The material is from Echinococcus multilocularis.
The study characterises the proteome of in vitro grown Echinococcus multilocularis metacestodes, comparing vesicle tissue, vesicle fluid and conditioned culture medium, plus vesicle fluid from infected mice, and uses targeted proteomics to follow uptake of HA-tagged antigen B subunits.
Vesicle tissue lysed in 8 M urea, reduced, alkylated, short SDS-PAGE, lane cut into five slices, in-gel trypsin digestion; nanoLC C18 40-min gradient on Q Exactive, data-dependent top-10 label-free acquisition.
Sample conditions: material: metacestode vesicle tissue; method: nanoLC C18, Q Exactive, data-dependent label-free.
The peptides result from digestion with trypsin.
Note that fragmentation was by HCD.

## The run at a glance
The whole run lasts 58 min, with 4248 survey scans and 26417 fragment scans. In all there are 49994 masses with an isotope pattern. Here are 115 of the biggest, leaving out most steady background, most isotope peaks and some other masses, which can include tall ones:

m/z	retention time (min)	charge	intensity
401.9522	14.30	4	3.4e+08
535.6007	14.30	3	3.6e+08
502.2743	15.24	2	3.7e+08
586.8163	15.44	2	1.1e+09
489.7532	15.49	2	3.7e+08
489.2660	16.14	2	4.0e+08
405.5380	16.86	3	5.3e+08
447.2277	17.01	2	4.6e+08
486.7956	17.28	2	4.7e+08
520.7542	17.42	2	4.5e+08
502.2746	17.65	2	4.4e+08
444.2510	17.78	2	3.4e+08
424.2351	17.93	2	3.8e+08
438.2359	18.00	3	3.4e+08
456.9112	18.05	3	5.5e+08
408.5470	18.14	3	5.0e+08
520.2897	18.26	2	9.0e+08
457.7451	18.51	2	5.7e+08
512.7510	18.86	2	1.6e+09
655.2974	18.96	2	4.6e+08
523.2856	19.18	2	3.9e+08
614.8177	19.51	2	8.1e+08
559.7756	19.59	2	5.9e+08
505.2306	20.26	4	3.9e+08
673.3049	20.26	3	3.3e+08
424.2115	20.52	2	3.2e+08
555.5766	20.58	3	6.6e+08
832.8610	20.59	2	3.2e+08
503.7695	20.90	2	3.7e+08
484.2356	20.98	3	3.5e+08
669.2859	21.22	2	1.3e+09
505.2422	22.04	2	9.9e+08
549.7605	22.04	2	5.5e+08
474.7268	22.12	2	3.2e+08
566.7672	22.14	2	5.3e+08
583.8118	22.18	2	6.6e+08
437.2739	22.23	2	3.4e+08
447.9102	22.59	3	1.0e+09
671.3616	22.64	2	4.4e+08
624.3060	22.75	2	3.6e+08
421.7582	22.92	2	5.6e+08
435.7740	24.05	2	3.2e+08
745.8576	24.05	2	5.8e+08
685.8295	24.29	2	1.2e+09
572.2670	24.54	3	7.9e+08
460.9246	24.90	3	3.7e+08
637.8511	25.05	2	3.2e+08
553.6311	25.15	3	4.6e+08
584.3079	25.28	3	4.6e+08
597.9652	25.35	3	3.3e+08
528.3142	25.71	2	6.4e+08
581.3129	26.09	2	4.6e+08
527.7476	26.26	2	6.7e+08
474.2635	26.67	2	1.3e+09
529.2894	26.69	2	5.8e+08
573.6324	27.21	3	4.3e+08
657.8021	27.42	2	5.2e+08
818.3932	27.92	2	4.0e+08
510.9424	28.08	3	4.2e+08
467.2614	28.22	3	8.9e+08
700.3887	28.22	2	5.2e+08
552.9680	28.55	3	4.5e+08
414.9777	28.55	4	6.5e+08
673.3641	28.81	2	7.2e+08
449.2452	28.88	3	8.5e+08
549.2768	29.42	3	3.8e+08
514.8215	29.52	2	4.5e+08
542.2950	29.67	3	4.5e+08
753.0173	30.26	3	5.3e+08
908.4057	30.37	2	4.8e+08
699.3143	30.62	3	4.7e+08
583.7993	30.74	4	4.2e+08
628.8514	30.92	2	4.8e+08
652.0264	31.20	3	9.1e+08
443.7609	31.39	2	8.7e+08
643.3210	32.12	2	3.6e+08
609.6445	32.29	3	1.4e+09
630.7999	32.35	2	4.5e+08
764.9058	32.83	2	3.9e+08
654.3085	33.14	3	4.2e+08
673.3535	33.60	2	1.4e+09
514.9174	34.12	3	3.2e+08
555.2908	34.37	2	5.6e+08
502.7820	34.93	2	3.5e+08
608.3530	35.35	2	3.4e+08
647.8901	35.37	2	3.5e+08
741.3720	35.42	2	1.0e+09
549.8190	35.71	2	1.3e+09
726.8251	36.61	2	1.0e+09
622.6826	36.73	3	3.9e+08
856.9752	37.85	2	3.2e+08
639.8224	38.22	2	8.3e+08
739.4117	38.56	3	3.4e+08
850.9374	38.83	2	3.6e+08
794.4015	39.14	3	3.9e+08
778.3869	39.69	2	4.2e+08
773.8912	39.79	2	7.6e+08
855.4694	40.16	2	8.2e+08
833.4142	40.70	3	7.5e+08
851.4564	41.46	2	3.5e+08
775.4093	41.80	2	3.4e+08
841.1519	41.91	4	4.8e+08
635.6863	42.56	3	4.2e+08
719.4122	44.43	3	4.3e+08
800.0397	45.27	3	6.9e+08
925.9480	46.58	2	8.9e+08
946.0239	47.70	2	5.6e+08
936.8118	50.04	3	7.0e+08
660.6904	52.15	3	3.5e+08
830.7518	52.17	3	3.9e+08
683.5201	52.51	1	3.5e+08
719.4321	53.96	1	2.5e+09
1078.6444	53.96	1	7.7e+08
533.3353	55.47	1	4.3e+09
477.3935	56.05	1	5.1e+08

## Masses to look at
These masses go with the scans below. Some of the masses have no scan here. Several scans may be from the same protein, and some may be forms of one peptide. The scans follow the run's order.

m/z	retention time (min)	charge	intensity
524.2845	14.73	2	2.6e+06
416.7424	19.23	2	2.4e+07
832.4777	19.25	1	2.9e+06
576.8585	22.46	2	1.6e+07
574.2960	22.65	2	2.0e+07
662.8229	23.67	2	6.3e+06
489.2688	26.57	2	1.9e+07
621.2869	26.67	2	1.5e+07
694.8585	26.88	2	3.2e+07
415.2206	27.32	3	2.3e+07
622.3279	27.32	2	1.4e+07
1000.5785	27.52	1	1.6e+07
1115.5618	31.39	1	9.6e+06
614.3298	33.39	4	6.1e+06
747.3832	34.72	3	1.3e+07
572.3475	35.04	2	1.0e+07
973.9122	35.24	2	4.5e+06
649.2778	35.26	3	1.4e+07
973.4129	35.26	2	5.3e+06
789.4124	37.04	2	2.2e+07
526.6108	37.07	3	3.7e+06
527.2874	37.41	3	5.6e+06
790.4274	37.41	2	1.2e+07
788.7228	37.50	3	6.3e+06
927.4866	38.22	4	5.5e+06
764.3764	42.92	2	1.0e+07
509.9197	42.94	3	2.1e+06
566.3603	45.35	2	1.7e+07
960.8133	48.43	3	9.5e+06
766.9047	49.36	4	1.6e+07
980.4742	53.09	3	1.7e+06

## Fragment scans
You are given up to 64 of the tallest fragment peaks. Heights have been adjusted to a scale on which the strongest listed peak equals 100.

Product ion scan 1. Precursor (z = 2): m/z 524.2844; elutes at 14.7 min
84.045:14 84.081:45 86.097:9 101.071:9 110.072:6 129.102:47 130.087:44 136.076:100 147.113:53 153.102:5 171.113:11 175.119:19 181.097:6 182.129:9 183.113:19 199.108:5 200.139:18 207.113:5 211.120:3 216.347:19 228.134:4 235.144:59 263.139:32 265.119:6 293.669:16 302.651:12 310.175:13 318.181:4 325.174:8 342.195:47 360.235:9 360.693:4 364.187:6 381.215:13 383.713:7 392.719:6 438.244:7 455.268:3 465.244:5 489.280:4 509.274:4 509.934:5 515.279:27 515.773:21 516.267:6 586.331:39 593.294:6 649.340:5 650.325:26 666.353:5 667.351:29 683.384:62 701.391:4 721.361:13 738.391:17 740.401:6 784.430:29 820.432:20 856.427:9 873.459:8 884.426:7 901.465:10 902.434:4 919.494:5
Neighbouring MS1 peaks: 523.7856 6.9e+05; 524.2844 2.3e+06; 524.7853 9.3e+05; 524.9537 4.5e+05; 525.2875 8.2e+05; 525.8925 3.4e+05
Ion assignments: imm. Q-NH3 at 84.045, imm. K-NH3 at 84.081, a1 at 101.071, y1-H2O at 129.102, y1-NH3 at 130.087, imm. Y at 136.076, y1 at 147.113, int VA at 171.113, a2 at 200.139, b2 at 228.134, y2 at 310.175, b6-H2O 2+ at 325.174, b7-H2O 2+ at 360.693, y3-NH3 at 364.187, y3 at 381.215, b4-NH3 at 438.244, b4 at 455.268, precursor-H2O 2+ at 515.279, precursor-NH3 2+ at 515.773, y5 at 593.294, b6-H2O at 649.340, b6-NH3 at 650.325, b6 at 667.351, b7-NH3 at 721.361, b7 at 738.391, y7 at 820.432, b8-NH3 at 884.426, y8 at 919.494
Peptide call: QVARPDAYK (confident, 99%)
From: Sorting and assembly machinery component 50 (EmuJ_000320200, A0A068Y267)

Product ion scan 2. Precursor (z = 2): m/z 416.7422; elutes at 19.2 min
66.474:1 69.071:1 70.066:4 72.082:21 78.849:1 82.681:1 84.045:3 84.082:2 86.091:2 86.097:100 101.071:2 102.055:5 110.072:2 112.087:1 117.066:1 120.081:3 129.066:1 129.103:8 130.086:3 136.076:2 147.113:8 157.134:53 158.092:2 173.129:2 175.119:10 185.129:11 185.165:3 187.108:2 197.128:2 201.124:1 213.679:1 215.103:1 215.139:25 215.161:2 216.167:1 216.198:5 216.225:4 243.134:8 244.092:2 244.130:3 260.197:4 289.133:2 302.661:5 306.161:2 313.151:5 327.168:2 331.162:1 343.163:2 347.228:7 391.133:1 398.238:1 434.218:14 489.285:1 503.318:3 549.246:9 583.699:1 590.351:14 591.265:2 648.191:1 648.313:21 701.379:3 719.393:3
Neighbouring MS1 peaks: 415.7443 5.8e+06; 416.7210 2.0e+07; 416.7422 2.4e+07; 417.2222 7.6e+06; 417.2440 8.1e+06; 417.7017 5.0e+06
Ion assignments: imm. V at 72.082, imm. E-H2O at 84.045, imm. K-NH3 at 84.082, imm. L/I at 86.097, imm. E at 102.055, y1-H2O at 129.103, y1-NH3 at 130.086, y1 at 147.113, int SL-CO at 173.129, int VS at 187.108, int SL at 201.124, a2 at 215.139, b2 at 243.134, int SGV at 244.130, y2 at 260.197, int SGVS at 331.162, y3 at 347.228, y5 at 503.318, y6 at 590.351, y7-H2O at 701.379, y7 at 719.393
Peptide call: LESGVSLK (confident, 99%)
From: Sorting and assembly machinery component 50 (EmuJ_000320200, A0A068Y267)

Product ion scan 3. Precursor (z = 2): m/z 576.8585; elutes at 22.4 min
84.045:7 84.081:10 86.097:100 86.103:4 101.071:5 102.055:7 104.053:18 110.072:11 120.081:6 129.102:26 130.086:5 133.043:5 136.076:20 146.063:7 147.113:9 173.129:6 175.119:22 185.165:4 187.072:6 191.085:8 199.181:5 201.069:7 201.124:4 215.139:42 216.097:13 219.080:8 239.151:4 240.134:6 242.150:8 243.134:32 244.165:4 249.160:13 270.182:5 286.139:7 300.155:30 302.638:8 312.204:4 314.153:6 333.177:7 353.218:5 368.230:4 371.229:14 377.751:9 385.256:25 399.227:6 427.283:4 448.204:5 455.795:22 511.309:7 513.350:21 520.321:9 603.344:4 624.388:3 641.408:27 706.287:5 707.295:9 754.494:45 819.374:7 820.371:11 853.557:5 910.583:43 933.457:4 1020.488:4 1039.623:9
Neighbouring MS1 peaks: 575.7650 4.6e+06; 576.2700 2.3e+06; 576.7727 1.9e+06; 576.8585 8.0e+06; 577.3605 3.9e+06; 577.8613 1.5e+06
Ion assignments: imm. E-H2O at 84.045, imm. K-NH3 at 84.081, imm. L/I at 86.097, imm. Q at 101.071, imm. E at 102.055, y1 at 175.119, int EG at 187.072, a2 at 215.139, int LQ at 242.150, b2 at 243.134, int GVL at 270.182, int EGV at 286.139, b3 at 300.155, y3-NH3 at 368.230, a4 at 371.229, y6 2+ at 377.751, y3 at 385.256, b4 at 399.227, y7 2+ at 427.283, y8 2+ at 455.795, y9-H2O 2+ at 511.309, y4 at 513.350, y9 2+ at 520.321, y5-NH3 at 624.388, y5 at 641.408, y6 at 754.494, y7 at 853.557, y8 at 910.583, y9 at 1039.623
Peptide call: LEGVLQKPLR (confident, 99%)
From: Sorting and assembly machinery component 50 (EmuJ_000320200, A0A068Y267)
Likely interfering peptide: MSIIEEDGEK, charge 2, m/z 575.77; its peaks: y1 at 147.113, b2 at 219.080, y3 at 333.177, y4 at 448.204, y6 at 706.287, y7 at 819.374

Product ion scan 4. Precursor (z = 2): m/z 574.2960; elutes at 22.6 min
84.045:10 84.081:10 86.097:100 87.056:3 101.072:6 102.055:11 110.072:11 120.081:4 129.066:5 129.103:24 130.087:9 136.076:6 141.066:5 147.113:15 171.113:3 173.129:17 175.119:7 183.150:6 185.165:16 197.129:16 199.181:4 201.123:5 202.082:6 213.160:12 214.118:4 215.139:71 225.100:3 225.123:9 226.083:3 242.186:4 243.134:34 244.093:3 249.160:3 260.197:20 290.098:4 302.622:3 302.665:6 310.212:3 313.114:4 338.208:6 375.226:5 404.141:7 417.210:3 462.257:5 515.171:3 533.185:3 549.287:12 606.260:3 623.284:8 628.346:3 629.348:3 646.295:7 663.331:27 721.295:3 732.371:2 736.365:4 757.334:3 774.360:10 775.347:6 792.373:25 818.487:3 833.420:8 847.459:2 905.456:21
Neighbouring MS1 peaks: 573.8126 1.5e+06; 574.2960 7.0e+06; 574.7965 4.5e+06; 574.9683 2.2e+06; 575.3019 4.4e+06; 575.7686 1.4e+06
Ion assignments: imm. E-H2O at 84.045, imm. K-NH3 at 84.081, imm. L/I at 86.097, imm. N at 87.056, a1 at 102.055, y1-H2O at 129.103, y1-NH3 at 130.087, y1 at 147.113, int NS at 202.082, a2 at 215.139, b2-H2O at 225.123, int EN-H2O at 226.083, y2-H2O at 242.186, b2 at 243.134, int EN at 244.093, y2 at 260.197, int SSD at 290.098, b3-H2O at 338.208, y3 at 375.226, int NSSD at 404.141, y4 at 462.257, y5 at 549.287, y6 at 663.331, y7-H2O at 774.360, y7-NH3 at 775.347, y7 at 792.373, y8 at 905.456
Peptide call: ELLENSSDLK (confident, 99%)
From: Sorting and assembly machinery component 50 (EmuJ_000320200, A0A068Y267)

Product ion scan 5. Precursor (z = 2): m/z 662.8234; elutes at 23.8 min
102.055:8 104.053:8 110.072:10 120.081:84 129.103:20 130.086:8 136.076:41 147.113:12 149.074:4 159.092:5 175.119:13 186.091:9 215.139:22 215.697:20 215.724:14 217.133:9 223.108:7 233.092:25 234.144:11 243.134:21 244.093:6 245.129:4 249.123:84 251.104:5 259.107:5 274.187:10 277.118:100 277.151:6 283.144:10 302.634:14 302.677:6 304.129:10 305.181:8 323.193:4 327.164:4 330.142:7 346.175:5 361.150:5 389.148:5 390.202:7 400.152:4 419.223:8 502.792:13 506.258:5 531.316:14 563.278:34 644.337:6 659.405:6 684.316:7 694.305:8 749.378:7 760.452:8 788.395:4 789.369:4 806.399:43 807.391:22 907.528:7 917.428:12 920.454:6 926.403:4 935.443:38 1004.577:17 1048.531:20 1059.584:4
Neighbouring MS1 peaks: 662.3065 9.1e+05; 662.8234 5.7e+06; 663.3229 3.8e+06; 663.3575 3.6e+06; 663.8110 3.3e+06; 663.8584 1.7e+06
Ion assignments: imm. E at 102.055, imm. F at 120.081, y1-H2O at 129.103, y1-NH3 at 130.086, y1 at 147.113, int EI-CO at 215.139, y2 at 234.144, int EI at 243.134, a2 at 249.123, b2-H2O at 259.107, b2 at 277.118, y3 at 305.181, int GSNA at 330.142, b3 at 390.202, y4 at 419.223, y5 at 506.258, y6 at 563.278, y7-H2O at 644.337, y8 at 749.378, y9-H2O at 788.395, y9-NH3 at 789.369, y9 at 806.399, y10-H2O at 917.428, y10 at 935.443, y11 at 1048.531
Peptide call: FEIEGSVGSNASK (confident, 99%)
From: Sorting and assembly machinery component 50 (EmuJ_000320200, A0A068Y267)
Likely interfering peptide: YSAPFTKPLSSK, charge 2, m/z 663.36; its peaks: b2 at 251.104, y5 at 531.316, y6 at 659.405, y7 at 760.452, y8 at 907.528, y9 at 1004.577

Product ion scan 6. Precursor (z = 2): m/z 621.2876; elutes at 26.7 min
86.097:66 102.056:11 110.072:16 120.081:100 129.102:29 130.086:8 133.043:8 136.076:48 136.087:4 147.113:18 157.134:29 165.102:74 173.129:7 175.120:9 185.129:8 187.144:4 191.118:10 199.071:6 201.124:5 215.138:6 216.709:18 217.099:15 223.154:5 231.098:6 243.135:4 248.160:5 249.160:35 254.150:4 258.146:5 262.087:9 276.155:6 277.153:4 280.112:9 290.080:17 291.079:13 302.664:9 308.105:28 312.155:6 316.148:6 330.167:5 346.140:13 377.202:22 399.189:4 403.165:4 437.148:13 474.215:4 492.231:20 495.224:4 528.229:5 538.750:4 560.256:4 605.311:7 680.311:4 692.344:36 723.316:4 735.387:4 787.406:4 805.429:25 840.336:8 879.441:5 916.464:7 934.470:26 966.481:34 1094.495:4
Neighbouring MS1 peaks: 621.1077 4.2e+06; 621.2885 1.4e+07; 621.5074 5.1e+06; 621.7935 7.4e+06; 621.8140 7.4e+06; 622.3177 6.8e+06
Ion assignments: imm. L/I at 86.097, imm. E at 102.056, imm. F at 120.081, y1-H2O at 129.102, y1-NH3 at 130.086, imm. C(cam) at 133.043, y1 at 147.113, int IS-CO at 173.129, int IS at 201.124, int EI-CO at 215.138, int TE at 231.098, int EI at 243.135, y2-H2O at 258.146, int C(cam)E-CO at 262.087, y2 at 276.155, a2 at 280.112, int C(cam)E at 290.080, b2 at 308.105, int EIS-H2O at 312.155, int SID at 316.148, int EIS at 330.167, y3 at 377.202, int C(cam)EI at 403.165, b3 at 437.148, y4-H2O at 474.215, y4 at 492.231, y9-H2O 2+ at 538.750, y5 at 605.311, y6 at 692.344, y7 at 805.429, y8-H2O at 916.464, y8 at 934.470, y9 at 1094.495
Peptide call: FC(cam)EISIDTEK (confident, 99%)
From: Sorting and assembly machinery component 50 (EmuJ_000320200, A0A068Y267)

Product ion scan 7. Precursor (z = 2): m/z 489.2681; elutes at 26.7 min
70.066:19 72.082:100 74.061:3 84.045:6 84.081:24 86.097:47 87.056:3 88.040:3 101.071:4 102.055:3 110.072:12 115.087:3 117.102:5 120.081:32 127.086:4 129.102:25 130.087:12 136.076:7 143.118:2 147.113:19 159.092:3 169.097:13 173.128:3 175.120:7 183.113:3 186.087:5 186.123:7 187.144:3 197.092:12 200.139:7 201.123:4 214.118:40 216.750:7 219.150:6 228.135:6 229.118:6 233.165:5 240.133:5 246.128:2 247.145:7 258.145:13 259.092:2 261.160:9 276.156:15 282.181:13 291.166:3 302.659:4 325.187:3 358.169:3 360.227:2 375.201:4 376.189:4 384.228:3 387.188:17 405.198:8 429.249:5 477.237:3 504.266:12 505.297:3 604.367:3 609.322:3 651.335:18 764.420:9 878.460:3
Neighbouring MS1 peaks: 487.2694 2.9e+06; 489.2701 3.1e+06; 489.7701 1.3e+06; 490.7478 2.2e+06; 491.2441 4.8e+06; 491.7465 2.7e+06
Ion assignments: imm. V at 72.082, imm. E-H2O at 84.045, imm. K-NH3 at 84.081, imm. L/I at 86.097, imm. N at 87.056, imm. E at 102.055, imm. F at 120.081, y1-H2O at 129.102, y1-NH3 at 130.087, y1 at 147.113, a2 at 186.123, b2-NH3 at 197.092, int NI-CO at 200.139, int VE-CO at 201.123, b2 at 214.118, int FV-CO at 219.150, int NI at 228.135, int VE at 229.118, int IF-CO at 233.165, int FV at 247.145, y2-H2O at 258.145, int EE at 259.092, int IF at 261.160, y2 at 276.156, int IFV at 360.227, int NIF at 375.201, int FVE at 376.189, y3-H2O at 387.188, y3 at 405.198, y4 at 504.266, y5 at 651.335, y6 at 764.420, y7 at 878.460
Peptide call: VNIFVEEK (confident, 99%)
From: Sorting and assembly machinery component 50 (EmuJ_000320200, A0A068Y267)

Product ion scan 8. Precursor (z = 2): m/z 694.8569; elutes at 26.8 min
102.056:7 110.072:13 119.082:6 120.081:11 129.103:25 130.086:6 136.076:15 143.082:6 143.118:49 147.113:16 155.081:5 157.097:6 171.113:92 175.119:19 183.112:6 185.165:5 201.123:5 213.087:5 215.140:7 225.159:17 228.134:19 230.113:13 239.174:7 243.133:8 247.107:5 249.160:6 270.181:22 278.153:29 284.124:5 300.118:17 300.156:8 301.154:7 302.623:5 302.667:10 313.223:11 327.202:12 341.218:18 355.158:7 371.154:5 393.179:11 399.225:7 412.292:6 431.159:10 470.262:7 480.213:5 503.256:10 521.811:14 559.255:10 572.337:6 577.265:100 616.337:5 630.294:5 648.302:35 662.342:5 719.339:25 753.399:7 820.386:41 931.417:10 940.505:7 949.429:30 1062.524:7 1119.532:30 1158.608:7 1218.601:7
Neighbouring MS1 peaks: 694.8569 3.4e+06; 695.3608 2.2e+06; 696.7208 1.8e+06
Ion assignments: imm. E at 102.056, y1-H2O at 129.103, y1-NH3 at 130.086, int AA at 143.082, a2 at 143.118, y1 at 147.113, int VG at 157.097, b2 at 171.113, int LE-CO at 215.140, int AVG at 228.134, int LE at 243.133, b3 at 270.181, y2 at 278.153, int PSD at 300.118, int GLE at 300.156, b4 at 327.202, int AVGL at 341.218, int APSD at 371.154, y3 at 393.179, int VGLE at 399.225, int PSDM at 431.159, y4 at 480.213, y5-H2O at 559.255, y5 at 577.265, y6-H2O at 630.294, y6 at 648.302, y7 at 719.339, y8 at 820.386, y9-H2O at 931.417, y9 at 949.429, y11 at 1119.532, y12 at 1218.601
Peptide call: VAVGLETAAPSDMK (confident, 99%)
From: Sorting and assembly machinery component 50 (EmuJ_000320200, A0A068Y267)

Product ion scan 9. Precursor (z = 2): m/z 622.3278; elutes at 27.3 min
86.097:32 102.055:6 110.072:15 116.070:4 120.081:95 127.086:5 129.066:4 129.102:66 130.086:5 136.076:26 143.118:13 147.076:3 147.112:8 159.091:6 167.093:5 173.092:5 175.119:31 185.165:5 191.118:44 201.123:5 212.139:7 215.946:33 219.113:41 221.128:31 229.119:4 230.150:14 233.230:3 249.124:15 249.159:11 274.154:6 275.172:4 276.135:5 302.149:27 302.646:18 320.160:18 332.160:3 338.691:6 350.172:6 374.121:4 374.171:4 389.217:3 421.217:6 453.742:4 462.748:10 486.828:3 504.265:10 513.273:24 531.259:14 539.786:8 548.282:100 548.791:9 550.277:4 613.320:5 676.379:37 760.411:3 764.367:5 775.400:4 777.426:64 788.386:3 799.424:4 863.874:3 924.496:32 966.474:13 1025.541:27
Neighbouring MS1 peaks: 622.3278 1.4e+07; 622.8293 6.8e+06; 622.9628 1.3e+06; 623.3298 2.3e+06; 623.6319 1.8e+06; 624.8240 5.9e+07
Ion assignments: imm. E at 102.055, imm. F at 120.081, int AT at 173.092, y1 at 175.119, a2 at 191.118, int TK-H2O at 212.139, b2 at 219.113, int TF-CO at 221.128, int TK at 230.150, int TF at 249.124, b3-H2O at 302.149, b3 at 320.160, int TFT-H2O at 332.160, y5 2+ at 338.691, int TFT at 350.172, int PFE at 374.171, y6 2+ at 389.217, y7-H2O 2+ at 453.742, y7 2+ at 462.748, y8-H2O 2+ at 504.265, y8 2+ at 513.273, y4-NH3 at 531.259, y9-H2O 2+ at 539.786, y4 at 548.282, y9 2+ at 548.791, precursor-H2O 2+ at 613.320, y5 at 676.379, b7-H2O at 775.400, y6 at 777.426, y7 at 924.496, y8 at 1025.541
Peptide call: FATFTKPFER (confident, 99%)
From: Sorting and assembly machinery component 50 (EmuJ_000320200, A0A068Y267)

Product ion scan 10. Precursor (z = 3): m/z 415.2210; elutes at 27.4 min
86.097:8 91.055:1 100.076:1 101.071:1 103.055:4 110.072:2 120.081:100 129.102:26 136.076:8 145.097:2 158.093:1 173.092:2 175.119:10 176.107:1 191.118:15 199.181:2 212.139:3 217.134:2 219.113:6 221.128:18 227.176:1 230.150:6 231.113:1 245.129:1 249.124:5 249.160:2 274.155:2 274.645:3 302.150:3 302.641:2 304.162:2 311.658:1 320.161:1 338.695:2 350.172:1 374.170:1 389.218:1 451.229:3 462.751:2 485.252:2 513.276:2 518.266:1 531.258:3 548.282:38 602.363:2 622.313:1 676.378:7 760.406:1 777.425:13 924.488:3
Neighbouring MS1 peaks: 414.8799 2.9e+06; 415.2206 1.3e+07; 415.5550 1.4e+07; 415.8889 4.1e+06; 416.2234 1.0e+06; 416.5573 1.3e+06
Same neutral mass as scan 9, at another charge and at about the same time. Shared peaks include that scan's y4, y5, y5 2+, y6, y6 2+, y7, y7 2+ and y8 2+.
Ion assignments: imm. F at 120.081, int AT-CO at 145.097, y1-NH3 at 158.093, int AT at 173.092, y1 at 175.119, a2 at 191.118, int TK-H2O at 212.139, int PF-CO at 217.134, b2 at 219.113, int TF-CO at 221.128, int TK at 230.150, int TF-H2O at 231.113, int PF at 245.129, int TF at 249.124, y4 2+ at 274.645, b3-H2O at 302.150, y2 at 304.162, b3 at 320.161, y5 2+ at 338.695, int TFT at 350.172, int PFE at 374.170, y6 2+ at 389.218, y3 at 451.229, y7 2+ at 462.751, y8 2+ at 513.276, y4-NH3 at 531.258, y4 at 548.282, y5 at 676.378, y6-NH3 at 760.406, y6 at 777.425, y7 at 924.488
Peptide call: FATFTKPFER (confident, 99%)
From: Sorting and assembly machinery component 50 (EmuJ_000320200, A0A068Y267)

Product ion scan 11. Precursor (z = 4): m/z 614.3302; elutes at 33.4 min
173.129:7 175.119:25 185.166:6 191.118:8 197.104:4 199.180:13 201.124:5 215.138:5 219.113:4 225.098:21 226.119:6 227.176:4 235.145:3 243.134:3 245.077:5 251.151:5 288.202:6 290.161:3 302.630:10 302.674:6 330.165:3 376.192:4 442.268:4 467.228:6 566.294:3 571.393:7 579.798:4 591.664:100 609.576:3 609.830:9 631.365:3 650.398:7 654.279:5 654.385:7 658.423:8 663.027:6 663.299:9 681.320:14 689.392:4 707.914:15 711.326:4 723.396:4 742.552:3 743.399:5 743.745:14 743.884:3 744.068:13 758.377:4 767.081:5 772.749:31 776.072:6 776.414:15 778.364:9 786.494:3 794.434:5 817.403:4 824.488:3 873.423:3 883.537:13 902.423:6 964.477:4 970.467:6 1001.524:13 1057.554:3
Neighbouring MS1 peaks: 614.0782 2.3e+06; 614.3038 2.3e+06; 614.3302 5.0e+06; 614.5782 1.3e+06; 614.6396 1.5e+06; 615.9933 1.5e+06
Ion assignments: int SL-CO at 173.129, y1 at 175.119, a2 at 197.104, int IL-CO at 199.180, int SL at 201.124, int LE-CO at 215.138, b2 at 225.098, int PQ at 226.119, int IL at 227.176, int LE at 243.134, y2 at 288.202, int SLE at 330.165, y8 2+ at 442.268, b4 at 467.228, b5 at 566.294, y5 at 571.393, y15 3+ at 591.664, precursor-H2O 4+ at 609.576, precursor-H2O 4+ iso1 at 609.830, y11 2+ at 650.398, y6 at 658.423, y17 3+ at 663.027, b6 at 681.320, y12 2+ at 707.914, y19 3+ at 743.745, y20 3+ at 772.749, y8 at 883.537, b17 2+ at 970.467
Peptide call: HSLEVDSRDDRIFPQSGILLR as its M+1 isotope (confident, 99%)
From: Sorting and assembly machinery component 50 (EmuJ_000320200, A0A068Y267)

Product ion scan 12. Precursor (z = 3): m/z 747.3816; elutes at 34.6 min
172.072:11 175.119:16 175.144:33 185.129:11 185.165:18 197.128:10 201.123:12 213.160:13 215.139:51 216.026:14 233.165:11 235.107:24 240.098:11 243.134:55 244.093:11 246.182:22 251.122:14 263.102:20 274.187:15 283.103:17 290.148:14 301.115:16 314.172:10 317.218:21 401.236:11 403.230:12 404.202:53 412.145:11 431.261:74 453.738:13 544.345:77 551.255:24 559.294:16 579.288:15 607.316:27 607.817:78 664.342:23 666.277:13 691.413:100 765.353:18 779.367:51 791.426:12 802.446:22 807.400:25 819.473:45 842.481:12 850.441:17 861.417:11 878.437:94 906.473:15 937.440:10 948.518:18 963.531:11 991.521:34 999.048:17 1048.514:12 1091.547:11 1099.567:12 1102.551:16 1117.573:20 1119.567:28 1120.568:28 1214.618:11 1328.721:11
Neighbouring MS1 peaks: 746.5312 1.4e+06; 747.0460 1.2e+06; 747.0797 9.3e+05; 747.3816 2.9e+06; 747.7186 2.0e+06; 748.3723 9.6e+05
Ion assignments: none
Peptide call: unknown

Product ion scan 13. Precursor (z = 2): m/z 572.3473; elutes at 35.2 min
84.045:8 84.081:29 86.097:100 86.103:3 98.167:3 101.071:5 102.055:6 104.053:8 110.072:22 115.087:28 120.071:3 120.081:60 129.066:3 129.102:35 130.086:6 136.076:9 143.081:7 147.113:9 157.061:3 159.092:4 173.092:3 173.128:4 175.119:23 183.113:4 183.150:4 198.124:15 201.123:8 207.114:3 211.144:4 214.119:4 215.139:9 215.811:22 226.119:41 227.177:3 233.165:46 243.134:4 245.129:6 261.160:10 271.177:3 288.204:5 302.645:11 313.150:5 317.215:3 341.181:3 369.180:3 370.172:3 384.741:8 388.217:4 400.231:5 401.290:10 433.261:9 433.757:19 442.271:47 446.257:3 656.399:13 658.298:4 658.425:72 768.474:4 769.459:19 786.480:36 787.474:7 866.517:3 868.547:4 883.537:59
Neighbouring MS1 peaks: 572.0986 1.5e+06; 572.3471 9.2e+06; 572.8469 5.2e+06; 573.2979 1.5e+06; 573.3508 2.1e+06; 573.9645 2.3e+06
Ion assignments: imm. Q-NH3 at 84.045, imm. L/I at 86.097, imm. Q at 101.071, imm. F at 120.081, y1 at 175.119, int PQ-CO at 198.124, int PQ at 226.119, int IL at 227.177, a2 at 233.165, int FP at 245.129, b2 at 261.160, y2-NH3 at 271.177, y2 at 288.204, int PQS at 313.150, int PQSG at 370.172, y7-H2O 2+ at 384.741, y3 at 401.290, y8-NH3 2+ at 433.757, y8 2+ at 442.271, y6 at 658.425, y7-H2O at 768.474, y7-NH3 at 769.459, y7 at 786.480, y8-NH3 at 866.517, y8 at 883.537
Peptide call: IFPQSGILLR (confident, 99%)
From: Sorting and assembly machinery component 50 (EmuJ_000320200, A0A068Y267)

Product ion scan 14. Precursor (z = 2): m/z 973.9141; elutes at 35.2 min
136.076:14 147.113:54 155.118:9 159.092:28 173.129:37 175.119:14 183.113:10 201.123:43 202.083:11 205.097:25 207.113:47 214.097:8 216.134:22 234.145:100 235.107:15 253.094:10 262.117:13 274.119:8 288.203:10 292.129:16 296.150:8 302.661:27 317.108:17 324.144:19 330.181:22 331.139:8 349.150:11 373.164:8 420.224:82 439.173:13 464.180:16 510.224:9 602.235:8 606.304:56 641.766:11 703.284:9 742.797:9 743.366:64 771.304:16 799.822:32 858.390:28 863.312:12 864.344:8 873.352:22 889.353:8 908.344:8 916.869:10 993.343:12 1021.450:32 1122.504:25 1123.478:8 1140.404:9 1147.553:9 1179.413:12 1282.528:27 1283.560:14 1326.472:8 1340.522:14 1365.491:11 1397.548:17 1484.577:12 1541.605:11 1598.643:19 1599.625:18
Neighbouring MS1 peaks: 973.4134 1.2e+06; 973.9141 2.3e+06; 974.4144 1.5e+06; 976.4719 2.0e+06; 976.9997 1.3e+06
Ion assignments: imm. Y at 136.076, y1 at 147.113, imm. W at 159.092, a2 at 173.129, b2-H2O at 183.113, b2 at 201.123, int GGS at 202.083, int FG at 205.097, int SF-CO at 207.113, y2-H2O at 216.134, y2 at 234.145, int SF at 235.107, int DH at 253.094, int FGG at 262.117, int WS at 274.119, int SFG at 292.129, int HW-CO at 296.150, int GGSD at 317.108, int HW at 324.144, b3-H2O at 330.181, int SFGG at 349.150, int WW at 373.164, y3 at 420.224, int DHW at 439.173, int HWW at 510.224, int YDHW at 602.235, y4 at 606.304, y9 2+ at 641.766, y11 2+ at 742.797, y5 at 743.366, y12 2+ at 771.304, y13 2+ at 799.822, y6 at 858.390, y14-H2O 2+ at 864.344, y14 2+ at 873.352, y15-NH3 2+ at 908.344, y15 2+ at 916.869, y7 at 1021.450, y8 at 1122.504, y9 at 1282.528, b12 at 1340.522, y10 at 1397.548, y11 at 1484.577, y12 at 1541.605, y13 at 1598.643
Peptide call: LSFGGSDC(cam)TYDHWWSK as its M+1 isotope (confident, 99%)
From: Sorting and assembly machinery component 50 (EmuJ_000320200, A0A068Y267)

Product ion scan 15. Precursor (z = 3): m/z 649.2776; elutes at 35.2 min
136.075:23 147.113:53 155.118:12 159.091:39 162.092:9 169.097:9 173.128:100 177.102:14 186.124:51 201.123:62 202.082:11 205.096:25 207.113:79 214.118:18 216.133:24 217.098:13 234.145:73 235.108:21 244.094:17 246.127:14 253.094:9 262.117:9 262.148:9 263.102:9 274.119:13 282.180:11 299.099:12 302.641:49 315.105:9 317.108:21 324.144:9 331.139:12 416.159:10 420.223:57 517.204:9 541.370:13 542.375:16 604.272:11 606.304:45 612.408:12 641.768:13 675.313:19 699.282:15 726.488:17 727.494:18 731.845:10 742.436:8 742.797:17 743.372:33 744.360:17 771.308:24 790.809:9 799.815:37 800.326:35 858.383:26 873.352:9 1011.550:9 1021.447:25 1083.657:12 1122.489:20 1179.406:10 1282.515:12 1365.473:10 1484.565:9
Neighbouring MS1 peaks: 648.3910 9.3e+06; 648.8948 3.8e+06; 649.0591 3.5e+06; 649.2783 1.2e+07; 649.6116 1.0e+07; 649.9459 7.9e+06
Ion assignments: imm. Y at 136.075, y1 at 147.113, imm. W at 159.091, a2 at 173.128, int FG-CO at 177.102, b2 at 201.123, int GGS at 202.082, int FG at 205.096, int SF-CO at 207.113, y2-H2O at 216.133, int SF-H2O at 217.098, y2 at 234.145, int SF at 235.108, int DH at 253.094, int FGG at 262.117, int WS at 274.119, int GGSD at 317.108, int HW at 324.144, y3 at 420.223, int TYDH at 517.204, y4 at 606.304, y9 2+ at 641.768, y10 2+ at 699.282, y11 2+ at 742.797, y5 at 743.372, y12 2+ at 771.308, y13-H2O 2+ at 790.809, y13 2+ at 799.815, y6 at 858.383, y14 2+ at 873.352, y7 at 1021.447, y8 at 1122.489, y9 at 1282.515, y11 at 1484.565
Peptide call: LSFGGSDC(cam)TYDHWWSK (confident, 99%)
From: Sorting and assembly machinery component 50 (EmuJ_000320200, A0A068Y267)

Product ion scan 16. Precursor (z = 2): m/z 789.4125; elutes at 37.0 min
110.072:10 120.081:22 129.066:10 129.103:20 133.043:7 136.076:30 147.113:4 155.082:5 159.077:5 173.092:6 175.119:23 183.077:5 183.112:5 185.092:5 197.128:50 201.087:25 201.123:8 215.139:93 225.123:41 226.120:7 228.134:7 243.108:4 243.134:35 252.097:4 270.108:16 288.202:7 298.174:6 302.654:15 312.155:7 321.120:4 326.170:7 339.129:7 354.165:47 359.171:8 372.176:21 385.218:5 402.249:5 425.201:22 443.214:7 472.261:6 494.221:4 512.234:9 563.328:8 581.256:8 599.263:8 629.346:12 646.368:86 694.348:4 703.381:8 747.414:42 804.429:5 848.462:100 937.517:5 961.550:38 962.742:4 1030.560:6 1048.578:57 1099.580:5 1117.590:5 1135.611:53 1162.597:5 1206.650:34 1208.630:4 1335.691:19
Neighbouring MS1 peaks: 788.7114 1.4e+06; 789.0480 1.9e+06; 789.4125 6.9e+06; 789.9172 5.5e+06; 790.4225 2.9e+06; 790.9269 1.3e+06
Ion assignments: imm. F at 120.081, int AS at 159.077, int EA-CO at 173.092, y1 at 175.119, int EA-H2O at 183.077, int SL-H2O at 183.112, int EA at 201.087, int SL at 201.123, a2 at 215.139, b2-H2O at 225.123, int NL at 228.134, b2 at 243.134, y2 at 288.202, b3-H2O at 354.165, int PFN at 359.171, b3 at 372.176, y3-NH3 at 385.218, y3 at 402.249, b4-H2O at 425.201, b4 at 443.214, b5-H2O at 512.234, b6-H2O at 599.263, y5-NH3 at 629.346, y5 at 646.368, y6 at 747.414, y7 at 848.462, y8 at 961.550, y9-H2O at 1030.560, y9 at 1048.578, y10 at 1135.611, y11 at 1206.650, y12 at 1335.691
Peptide call: EIEASSLTTPFNLR (confident, 99%)
From: Sorting and assembly machinery component 50 (EmuJ_000320200, A0A068Y267)

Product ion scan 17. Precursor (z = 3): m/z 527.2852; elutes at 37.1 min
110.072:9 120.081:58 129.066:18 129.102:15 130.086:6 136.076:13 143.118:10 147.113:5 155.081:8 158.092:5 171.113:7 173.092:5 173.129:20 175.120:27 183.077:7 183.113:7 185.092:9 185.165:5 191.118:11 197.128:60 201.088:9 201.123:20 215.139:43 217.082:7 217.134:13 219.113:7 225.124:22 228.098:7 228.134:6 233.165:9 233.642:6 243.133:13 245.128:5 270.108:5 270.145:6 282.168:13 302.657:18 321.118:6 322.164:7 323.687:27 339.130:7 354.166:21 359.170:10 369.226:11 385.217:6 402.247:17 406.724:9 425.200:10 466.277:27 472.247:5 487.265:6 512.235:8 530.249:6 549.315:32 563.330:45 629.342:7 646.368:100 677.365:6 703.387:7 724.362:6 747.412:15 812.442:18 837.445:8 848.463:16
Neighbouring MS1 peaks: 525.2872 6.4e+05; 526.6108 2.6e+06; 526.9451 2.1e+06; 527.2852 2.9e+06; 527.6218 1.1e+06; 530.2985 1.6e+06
Ion assignments: imm. F at 120.081, y1-NH3 at 158.092, a2 at 173.129, y1 at 175.120, b2-H2O at 183.113, b2 at 201.123, y4 2+ at 233.642, y5 2+ at 282.168, y3 at 369.226, y4 at 466.277, y5 at 563.330, y6 at 677.365
Peptide call: LSEELAFLNPPPPR (fairly confident, 90%)
From: Sorting and assembly machinery component 50 (EmuJ_000320200, A0A068Y267)

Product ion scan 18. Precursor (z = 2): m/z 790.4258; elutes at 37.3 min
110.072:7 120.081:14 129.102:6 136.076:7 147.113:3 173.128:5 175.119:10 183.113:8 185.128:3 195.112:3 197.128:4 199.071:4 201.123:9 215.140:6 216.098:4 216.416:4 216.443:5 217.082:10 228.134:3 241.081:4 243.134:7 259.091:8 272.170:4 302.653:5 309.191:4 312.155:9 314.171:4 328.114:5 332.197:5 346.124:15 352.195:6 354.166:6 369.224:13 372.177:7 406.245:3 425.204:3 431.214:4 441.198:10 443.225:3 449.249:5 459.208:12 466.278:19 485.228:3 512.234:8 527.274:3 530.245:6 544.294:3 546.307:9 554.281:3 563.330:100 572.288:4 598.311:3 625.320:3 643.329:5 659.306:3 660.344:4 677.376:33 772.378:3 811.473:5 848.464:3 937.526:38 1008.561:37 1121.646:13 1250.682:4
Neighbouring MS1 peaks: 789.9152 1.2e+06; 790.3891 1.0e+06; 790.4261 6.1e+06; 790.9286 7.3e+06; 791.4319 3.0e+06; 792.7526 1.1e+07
Same neutral mass as scan 17, in a different charge state and at about the same time. Recurring here: that scan's b2, y1, y3, y4, y5 and y6.
Ion assignments: imm. F at 120.081, a2 at 173.128, y1 at 175.119, b2-H2O at 183.113, int LA at 185.128, int PP at 195.112, int SE-H2O at 199.071, b2 at 201.123, int EL-CO at 215.140, int SE at 217.082, int LN at 228.134, int EE-H2O at 241.081, int EL at 243.134, int EE at 259.091, y2 at 272.170, b3-H2O at 312.155, int ELA at 314.171, int SEE-H2O at 328.114, int LAF at 332.197, int SEE at 346.124, y3-NH3 at 352.195, int EEL-H2O at 354.166, y3 at 369.224, int EEL at 372.177, a4 at 431.214, b4-H2O at 441.198, y4-NH3 at 449.249, b4 at 459.208, y4 at 466.278, a5 at 544.294, y5-NH3 at 546.307, b5-H2O at 554.281, y5 at 563.330, b5 at 572.288, b6-H2O at 625.320, b6 at 643.329, y6-NH3 at 660.344, y6 at 677.376, y8 at 937.526, y9 at 1008.561, y10 at 1121.646, y11 at 1250.682
Peptide call: LSEELAFLNPPPPR (confident, 99%)
From: Sorting and assembly machinery component 50 (EmuJ_000320200, A0A068Y267)

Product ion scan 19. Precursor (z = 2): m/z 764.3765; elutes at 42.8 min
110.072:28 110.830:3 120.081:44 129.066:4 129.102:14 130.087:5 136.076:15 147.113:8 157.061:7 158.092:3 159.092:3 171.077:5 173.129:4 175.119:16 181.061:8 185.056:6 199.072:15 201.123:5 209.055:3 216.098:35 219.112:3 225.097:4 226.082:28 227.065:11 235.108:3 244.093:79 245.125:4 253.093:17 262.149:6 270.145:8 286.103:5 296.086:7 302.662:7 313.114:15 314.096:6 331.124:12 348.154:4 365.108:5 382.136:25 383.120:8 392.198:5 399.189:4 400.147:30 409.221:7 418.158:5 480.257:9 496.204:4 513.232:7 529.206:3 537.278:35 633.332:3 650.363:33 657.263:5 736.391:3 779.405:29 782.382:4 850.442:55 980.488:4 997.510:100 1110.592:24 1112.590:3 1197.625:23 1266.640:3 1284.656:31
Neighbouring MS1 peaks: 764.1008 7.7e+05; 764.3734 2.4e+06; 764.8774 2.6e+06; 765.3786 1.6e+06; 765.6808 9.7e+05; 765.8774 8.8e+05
Ion assignments: imm. F at 120.081, int GA at 129.066, y1-NH3 at 158.092, int SI-CO at 173.129, y1 at 175.119, int SI at 201.123, a2 at 216.098, int FA at 219.112, b2-H2O at 226.082, b2-NH3 at 227.065, int FS at 235.108, b2 at 244.093, y2-NH3 at 245.125, y2 at 262.149, b3-H2O at 313.114, b3-NH3 at 314.096, b3 at 331.124, int FAE at 348.154, y3-NH3 at 392.198, b4-H2O at 400.147, y3 at 409.221, b4 at 418.158, y4 at 480.257, b5-H2O at 513.232, y5 at 537.278, y6-NH3 at 633.332, y6 at 650.363, y7 at 779.405, y8 at 850.442, y9-NH3 at 980.488, y9 at 997.510, y10 at 1110.592, y11 at 1197.625, y12-H2O at 1266.640, y12 at 1284.656
Peptide call: NESSIFAELGAFSR (confident, 99%)
From: Sorting and assembly machinery component 50 (EmuJ_000320200, A0A068Y267)

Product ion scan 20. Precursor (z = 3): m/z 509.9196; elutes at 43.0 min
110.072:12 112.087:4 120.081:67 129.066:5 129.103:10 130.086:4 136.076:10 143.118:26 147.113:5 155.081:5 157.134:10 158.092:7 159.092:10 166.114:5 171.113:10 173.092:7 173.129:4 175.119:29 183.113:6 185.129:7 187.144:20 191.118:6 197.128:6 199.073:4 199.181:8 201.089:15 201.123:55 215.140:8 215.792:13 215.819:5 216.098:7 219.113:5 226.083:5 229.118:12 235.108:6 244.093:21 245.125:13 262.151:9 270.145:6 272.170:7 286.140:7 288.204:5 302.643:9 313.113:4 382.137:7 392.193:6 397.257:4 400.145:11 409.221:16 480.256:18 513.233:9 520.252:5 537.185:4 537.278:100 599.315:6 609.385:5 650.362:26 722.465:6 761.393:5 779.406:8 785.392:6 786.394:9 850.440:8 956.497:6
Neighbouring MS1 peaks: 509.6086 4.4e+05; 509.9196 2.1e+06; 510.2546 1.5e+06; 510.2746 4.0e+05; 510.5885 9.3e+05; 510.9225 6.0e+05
Same neutral mass as scan 19, at another charge and at about the same time. The peaks in common include that scan's y1, y2, y3, y4, y5, y6, y7 and y8.
Ion assignments: imm. R-NH3 at 112.087, imm. F at 120.081, int GA at 129.066, int LG-CO at 143.118, y1-NH3 at 158.092, int LG at 171.113, int AE-CO at 173.092, int SI-CO at 173.129, y1 at 175.119, int SI-H2O at 183.113, int FA-CO at 191.118, int AE at 201.089, int SI at 201.123, a2 at 216.098, int FA at 219.113, b2-H2O at 226.083, int FS at 235.108, b2 at 244.093, y2-NH3 at 245.125, y2 at 262.151, b3-H2O at 313.113, y3-NH3 at 392.193, b4-H2O at 400.145, y3 at 409.221, y4 at 480.256, b5-H2O at 513.233, y5-NH3 at 520.252, y5 at 537.278, y11 2+ at 599.315, y6 at 650.362, y7-H2O at 761.393, y7 at 779.406, y8 at 850.440
Peptide call: NESSIFAELGAFSR (confident, 99%)
From: Sorting and assembly machinery component 50 (EmuJ_000320200, A0A068Y267)

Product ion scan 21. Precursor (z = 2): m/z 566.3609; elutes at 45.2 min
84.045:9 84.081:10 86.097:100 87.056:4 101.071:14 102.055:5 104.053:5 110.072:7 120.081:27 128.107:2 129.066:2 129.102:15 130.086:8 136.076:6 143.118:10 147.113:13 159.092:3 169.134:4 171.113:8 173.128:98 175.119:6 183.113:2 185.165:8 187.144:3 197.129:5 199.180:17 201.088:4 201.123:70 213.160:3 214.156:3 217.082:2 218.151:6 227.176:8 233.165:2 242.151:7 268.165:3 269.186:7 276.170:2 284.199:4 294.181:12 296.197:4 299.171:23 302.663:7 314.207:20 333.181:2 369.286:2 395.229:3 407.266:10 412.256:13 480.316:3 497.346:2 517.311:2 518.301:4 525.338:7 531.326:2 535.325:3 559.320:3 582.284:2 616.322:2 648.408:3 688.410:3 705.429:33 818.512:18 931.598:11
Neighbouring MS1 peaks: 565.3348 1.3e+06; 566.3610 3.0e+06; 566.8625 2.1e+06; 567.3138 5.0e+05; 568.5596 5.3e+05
Ion assignments: imm. Q-NH3 at 84.045, imm. K-NH3 at 84.081, imm. L/I at 86.097, imm. Q at 101.071, imm. F at 120.081, y1-H2O at 129.102, y1-NH3 at 130.086, int LG-CO at 143.118, y1 at 147.113, int LG at 171.113, a2 at 173.128, b2-H2O at 183.113, int LL-CO at 199.180, b2 at 201.123, int LQ-CO at 214.156, int LL at 227.176, int LQ at 242.151, y2-H2O at 276.170, int LLG at 284.199, y2 at 294.181, b3-H2O at 296.197, int GLQ at 299.171, b3 at 314.207, y3 at 407.266, int LGLQ at 412.256, y4-H2O at 517.311, y4-NH3 at 518.301, y4 at 535.325, y5 at 648.408, y6 at 705.429, y7 at 818.512, y8 at 931.598
Peptide call: SLLLGLQIFK (confident, 99%)
From: Sorting and assembly machinery component 50 (EmuJ_000320200, A0A068Y267)

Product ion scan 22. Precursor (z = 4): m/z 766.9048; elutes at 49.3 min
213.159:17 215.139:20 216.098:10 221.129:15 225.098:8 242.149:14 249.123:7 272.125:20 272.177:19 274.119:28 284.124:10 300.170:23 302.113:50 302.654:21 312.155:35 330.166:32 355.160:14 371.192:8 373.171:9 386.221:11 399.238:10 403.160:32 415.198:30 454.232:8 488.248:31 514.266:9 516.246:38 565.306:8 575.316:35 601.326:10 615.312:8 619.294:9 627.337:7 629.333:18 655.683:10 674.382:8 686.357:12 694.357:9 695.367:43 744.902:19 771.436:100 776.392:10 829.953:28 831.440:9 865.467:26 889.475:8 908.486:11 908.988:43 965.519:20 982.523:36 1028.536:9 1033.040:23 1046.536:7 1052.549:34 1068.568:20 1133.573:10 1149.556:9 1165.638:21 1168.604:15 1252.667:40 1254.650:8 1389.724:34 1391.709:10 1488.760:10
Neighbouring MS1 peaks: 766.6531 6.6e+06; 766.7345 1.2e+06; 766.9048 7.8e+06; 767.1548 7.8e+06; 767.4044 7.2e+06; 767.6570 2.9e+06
Ion assignments: int LV at 213.159, b2 at 215.139, int SAG at 216.098, int TF-CO at 221.129, int HS at 225.098, int AGL at 242.149, int TF at 249.123, int AEA at 272.125, int WL-CO at 272.177, int DW-CO at 274.119, int WL at 300.170, int DW at 302.113, b3-H2O at 312.155, b3 at 330.166, int VAEA at 371.192, int AEAT at 373.171, y7 2+ at 386.221, int WLV at 399.238, int TDW at 403.160, int DWL at 415.198, a4 at 488.248, int DWLV at 514.266, b4 at 516.246, y5 at 575.316, b5 at 629.333, y6 at 674.382, y13-H2O 2+ at 686.357, y13 2+ at 695.367, y14 2+ at 744.902, y7 at 771.436, y16 2+ at 829.953, y17 2+ at 865.467, y18 2+ at 908.988, y9 at 965.519, y19 2+ at 982.523, y20 2+ at 1033.040, y10 at 1052.549, y21 2+ at 1068.568, y11 at 1165.638, y23 2+ at 1168.604, y12 at 1252.667, y13 at 1389.724
Peptide call: LTDWLVAEATFSAGLVHSLSGHPVSVVDR as its M+1 isotope (confident, 99%)
From: Sorting and assembly machinery component 50 (EmuJ_000320200, A0A068Y267)

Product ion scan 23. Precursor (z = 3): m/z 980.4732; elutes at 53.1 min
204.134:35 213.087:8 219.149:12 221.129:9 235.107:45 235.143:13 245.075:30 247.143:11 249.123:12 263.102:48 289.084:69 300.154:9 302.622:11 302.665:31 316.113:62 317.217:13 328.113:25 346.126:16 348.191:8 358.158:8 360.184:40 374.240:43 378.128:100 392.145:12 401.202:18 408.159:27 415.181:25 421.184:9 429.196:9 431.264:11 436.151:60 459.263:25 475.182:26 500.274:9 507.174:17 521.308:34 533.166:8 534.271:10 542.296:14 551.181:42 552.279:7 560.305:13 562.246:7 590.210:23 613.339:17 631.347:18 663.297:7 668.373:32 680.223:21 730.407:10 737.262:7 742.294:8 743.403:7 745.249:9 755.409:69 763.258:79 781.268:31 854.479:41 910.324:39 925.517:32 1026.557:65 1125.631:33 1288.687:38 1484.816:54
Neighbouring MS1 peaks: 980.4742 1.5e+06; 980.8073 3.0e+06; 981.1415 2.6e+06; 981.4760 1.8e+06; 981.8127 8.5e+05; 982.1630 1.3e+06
Ion assignments: y2 at 204.134, int FV-CO at 219.149, int TF-CO at 221.129, int SF at 235.107, int DE at 245.075, int FV at 247.143, int TF at 249.123, int DF at 263.102, b2 at 289.084, int VAE at 300.154, int AED at 316.113, y3 at 317.217, int DET-H2O at 328.113, int DET at 346.126, int TFV at 348.191, int EDI at 358.158, y4 at 374.240, int DFD at 378.128, int FDE at 392.145, a3 at 408.159, int VAED at 415.181, int AEDI at 429.196, b3 at 436.151, int PVYV at 459.263, int DFDE at 507.174, y5 at 521.308, b4-H2O at 533.166, b4 at 551.181, int PVYVT at 560.305, int PVYVTA at 631.347, y6 at 668.373, b5 at 680.223, y7 at 755.409, b6-H2O at 763.258, b6 at 781.268, y8 at 854.479, b7-H2O at 910.324, y9 at 925.517, y10 at 1026.557, y11 at 1125.631, y12 at 1288.687, y14 at 1484.816
Peptide call: (ac)-MDFDETFVAEDIPVYVTAVSFFGLGK (confident, 99%)
From: Sorting and assembly machinery component 50 (EmuJ_000320200, A0A068Y267)

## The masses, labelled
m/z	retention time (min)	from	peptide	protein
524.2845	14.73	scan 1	QVARPDAYK	Sorting and assembly machinery component 50 (A0A068Y267)
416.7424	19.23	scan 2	LESGVSLK	Sorting and assembly machinery component 50 (A0A068Y267)
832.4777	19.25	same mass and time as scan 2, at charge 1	LESGVSLK	Sorting and assembly machinery component 50 (A0A068Y267)
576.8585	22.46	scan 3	LEGVLQKPLR	Sorting and assembly machinery component 50 (A0A068Y267)
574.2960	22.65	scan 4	ELLENSSDLK	Sorting and assembly machinery component 50 (A0A068Y267)
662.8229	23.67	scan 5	FEIEGSVGSNASK	Sorting and assembly machinery component 50 (A0A068Y267)
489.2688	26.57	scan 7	VNIFVEEK	Sorting and assembly machinery component 50 (A0A068Y267)
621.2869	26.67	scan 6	FC(cam)EISIDTEK	Sorting and assembly machinery component 50 (A0A068Y267)
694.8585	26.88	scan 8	VAVGLETAAPSDMK	Sorting and assembly machinery component 50 (A0A068Y267)
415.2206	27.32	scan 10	FATFTKPFER	Sorting and assembly machinery component 50 (A0A068Y267)
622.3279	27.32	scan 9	FATFTKPFER	Sorting and assembly machinery component 50 (A0A068Y267)
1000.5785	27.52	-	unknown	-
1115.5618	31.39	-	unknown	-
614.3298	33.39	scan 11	HSLEVDSRDDRIFPQSGILLR as its M+1 isotope	Sorting and assembly machinery component 50 (A0A068Y267)
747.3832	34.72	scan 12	unknown	-
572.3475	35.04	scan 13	IFPQSGILLR	Sorting and assembly machinery component 50 (A0A068Y267)
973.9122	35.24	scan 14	LSFGGSDC(cam)TYDHWWSK as its M+1 isotope	Sorting and assembly machinery component 50 (A0A068Y267)
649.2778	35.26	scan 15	LSFGGSDC(cam)TYDHWWSK	Sorting and assembly machinery component 50 (A0A068Y267)
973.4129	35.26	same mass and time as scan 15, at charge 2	LSFGGSDC(cam)TYDHWWSK	Sorting and assembly machinery component 50 (A0A068Y267)
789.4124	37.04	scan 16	EIEASSLTTPFNLR	Sorting and assembly machinery component 50 (A0A068Y267)
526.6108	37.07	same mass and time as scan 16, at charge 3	EIEASSLTTPFNLR	Sorting and assembly machinery component 50 (A0A068Y267)
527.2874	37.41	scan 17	LSEELAFLNPPPPR	Sorting and assembly machinery component 50 (A0A068Y267)
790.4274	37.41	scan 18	LSEELAFLNPPPPR	Sorting and assembly machinery component 50 (A0A068Y267)
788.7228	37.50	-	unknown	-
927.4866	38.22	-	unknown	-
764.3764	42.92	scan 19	NESSIFAELGAFSR	Sorting and assembly machinery component 50 (A0A068Y267)
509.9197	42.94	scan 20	NESSIFAELGAFSR	Sorting and assembly machinery component 50 (A0A068Y267)
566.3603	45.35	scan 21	SLLLGLQIFK	Sorting and assembly machinery component 50 (A0A068Y267)
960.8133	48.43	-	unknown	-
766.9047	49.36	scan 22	LTDWLVAEATFSAGLVHSLSGHPVSVVDR as its M+1 isotope	Sorting and assembly machinery component 50 (A0A068Y267)
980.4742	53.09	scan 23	(ac)-MDFDETFVAEDIPVYVTAVSFFGLGK	Sorting and assembly machinery component 50 (A0A068Y267)

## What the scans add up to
- Scans 1, 2, 3, 4, 5, 6, 7, 8, 9, 10, 11, 13, 14, 15, 16, 17, 18, 19, 20, 21, 22 and 23: 18 peptides of Sorting and assembly machinery component 50 (EmuJ_000320200, A0A068Y267). These scans cover residues 1-26, 47-93, 128-140, 143-152, 158-173, 177-190, 204-225, 230-278 and 285-323 of its 491 residues.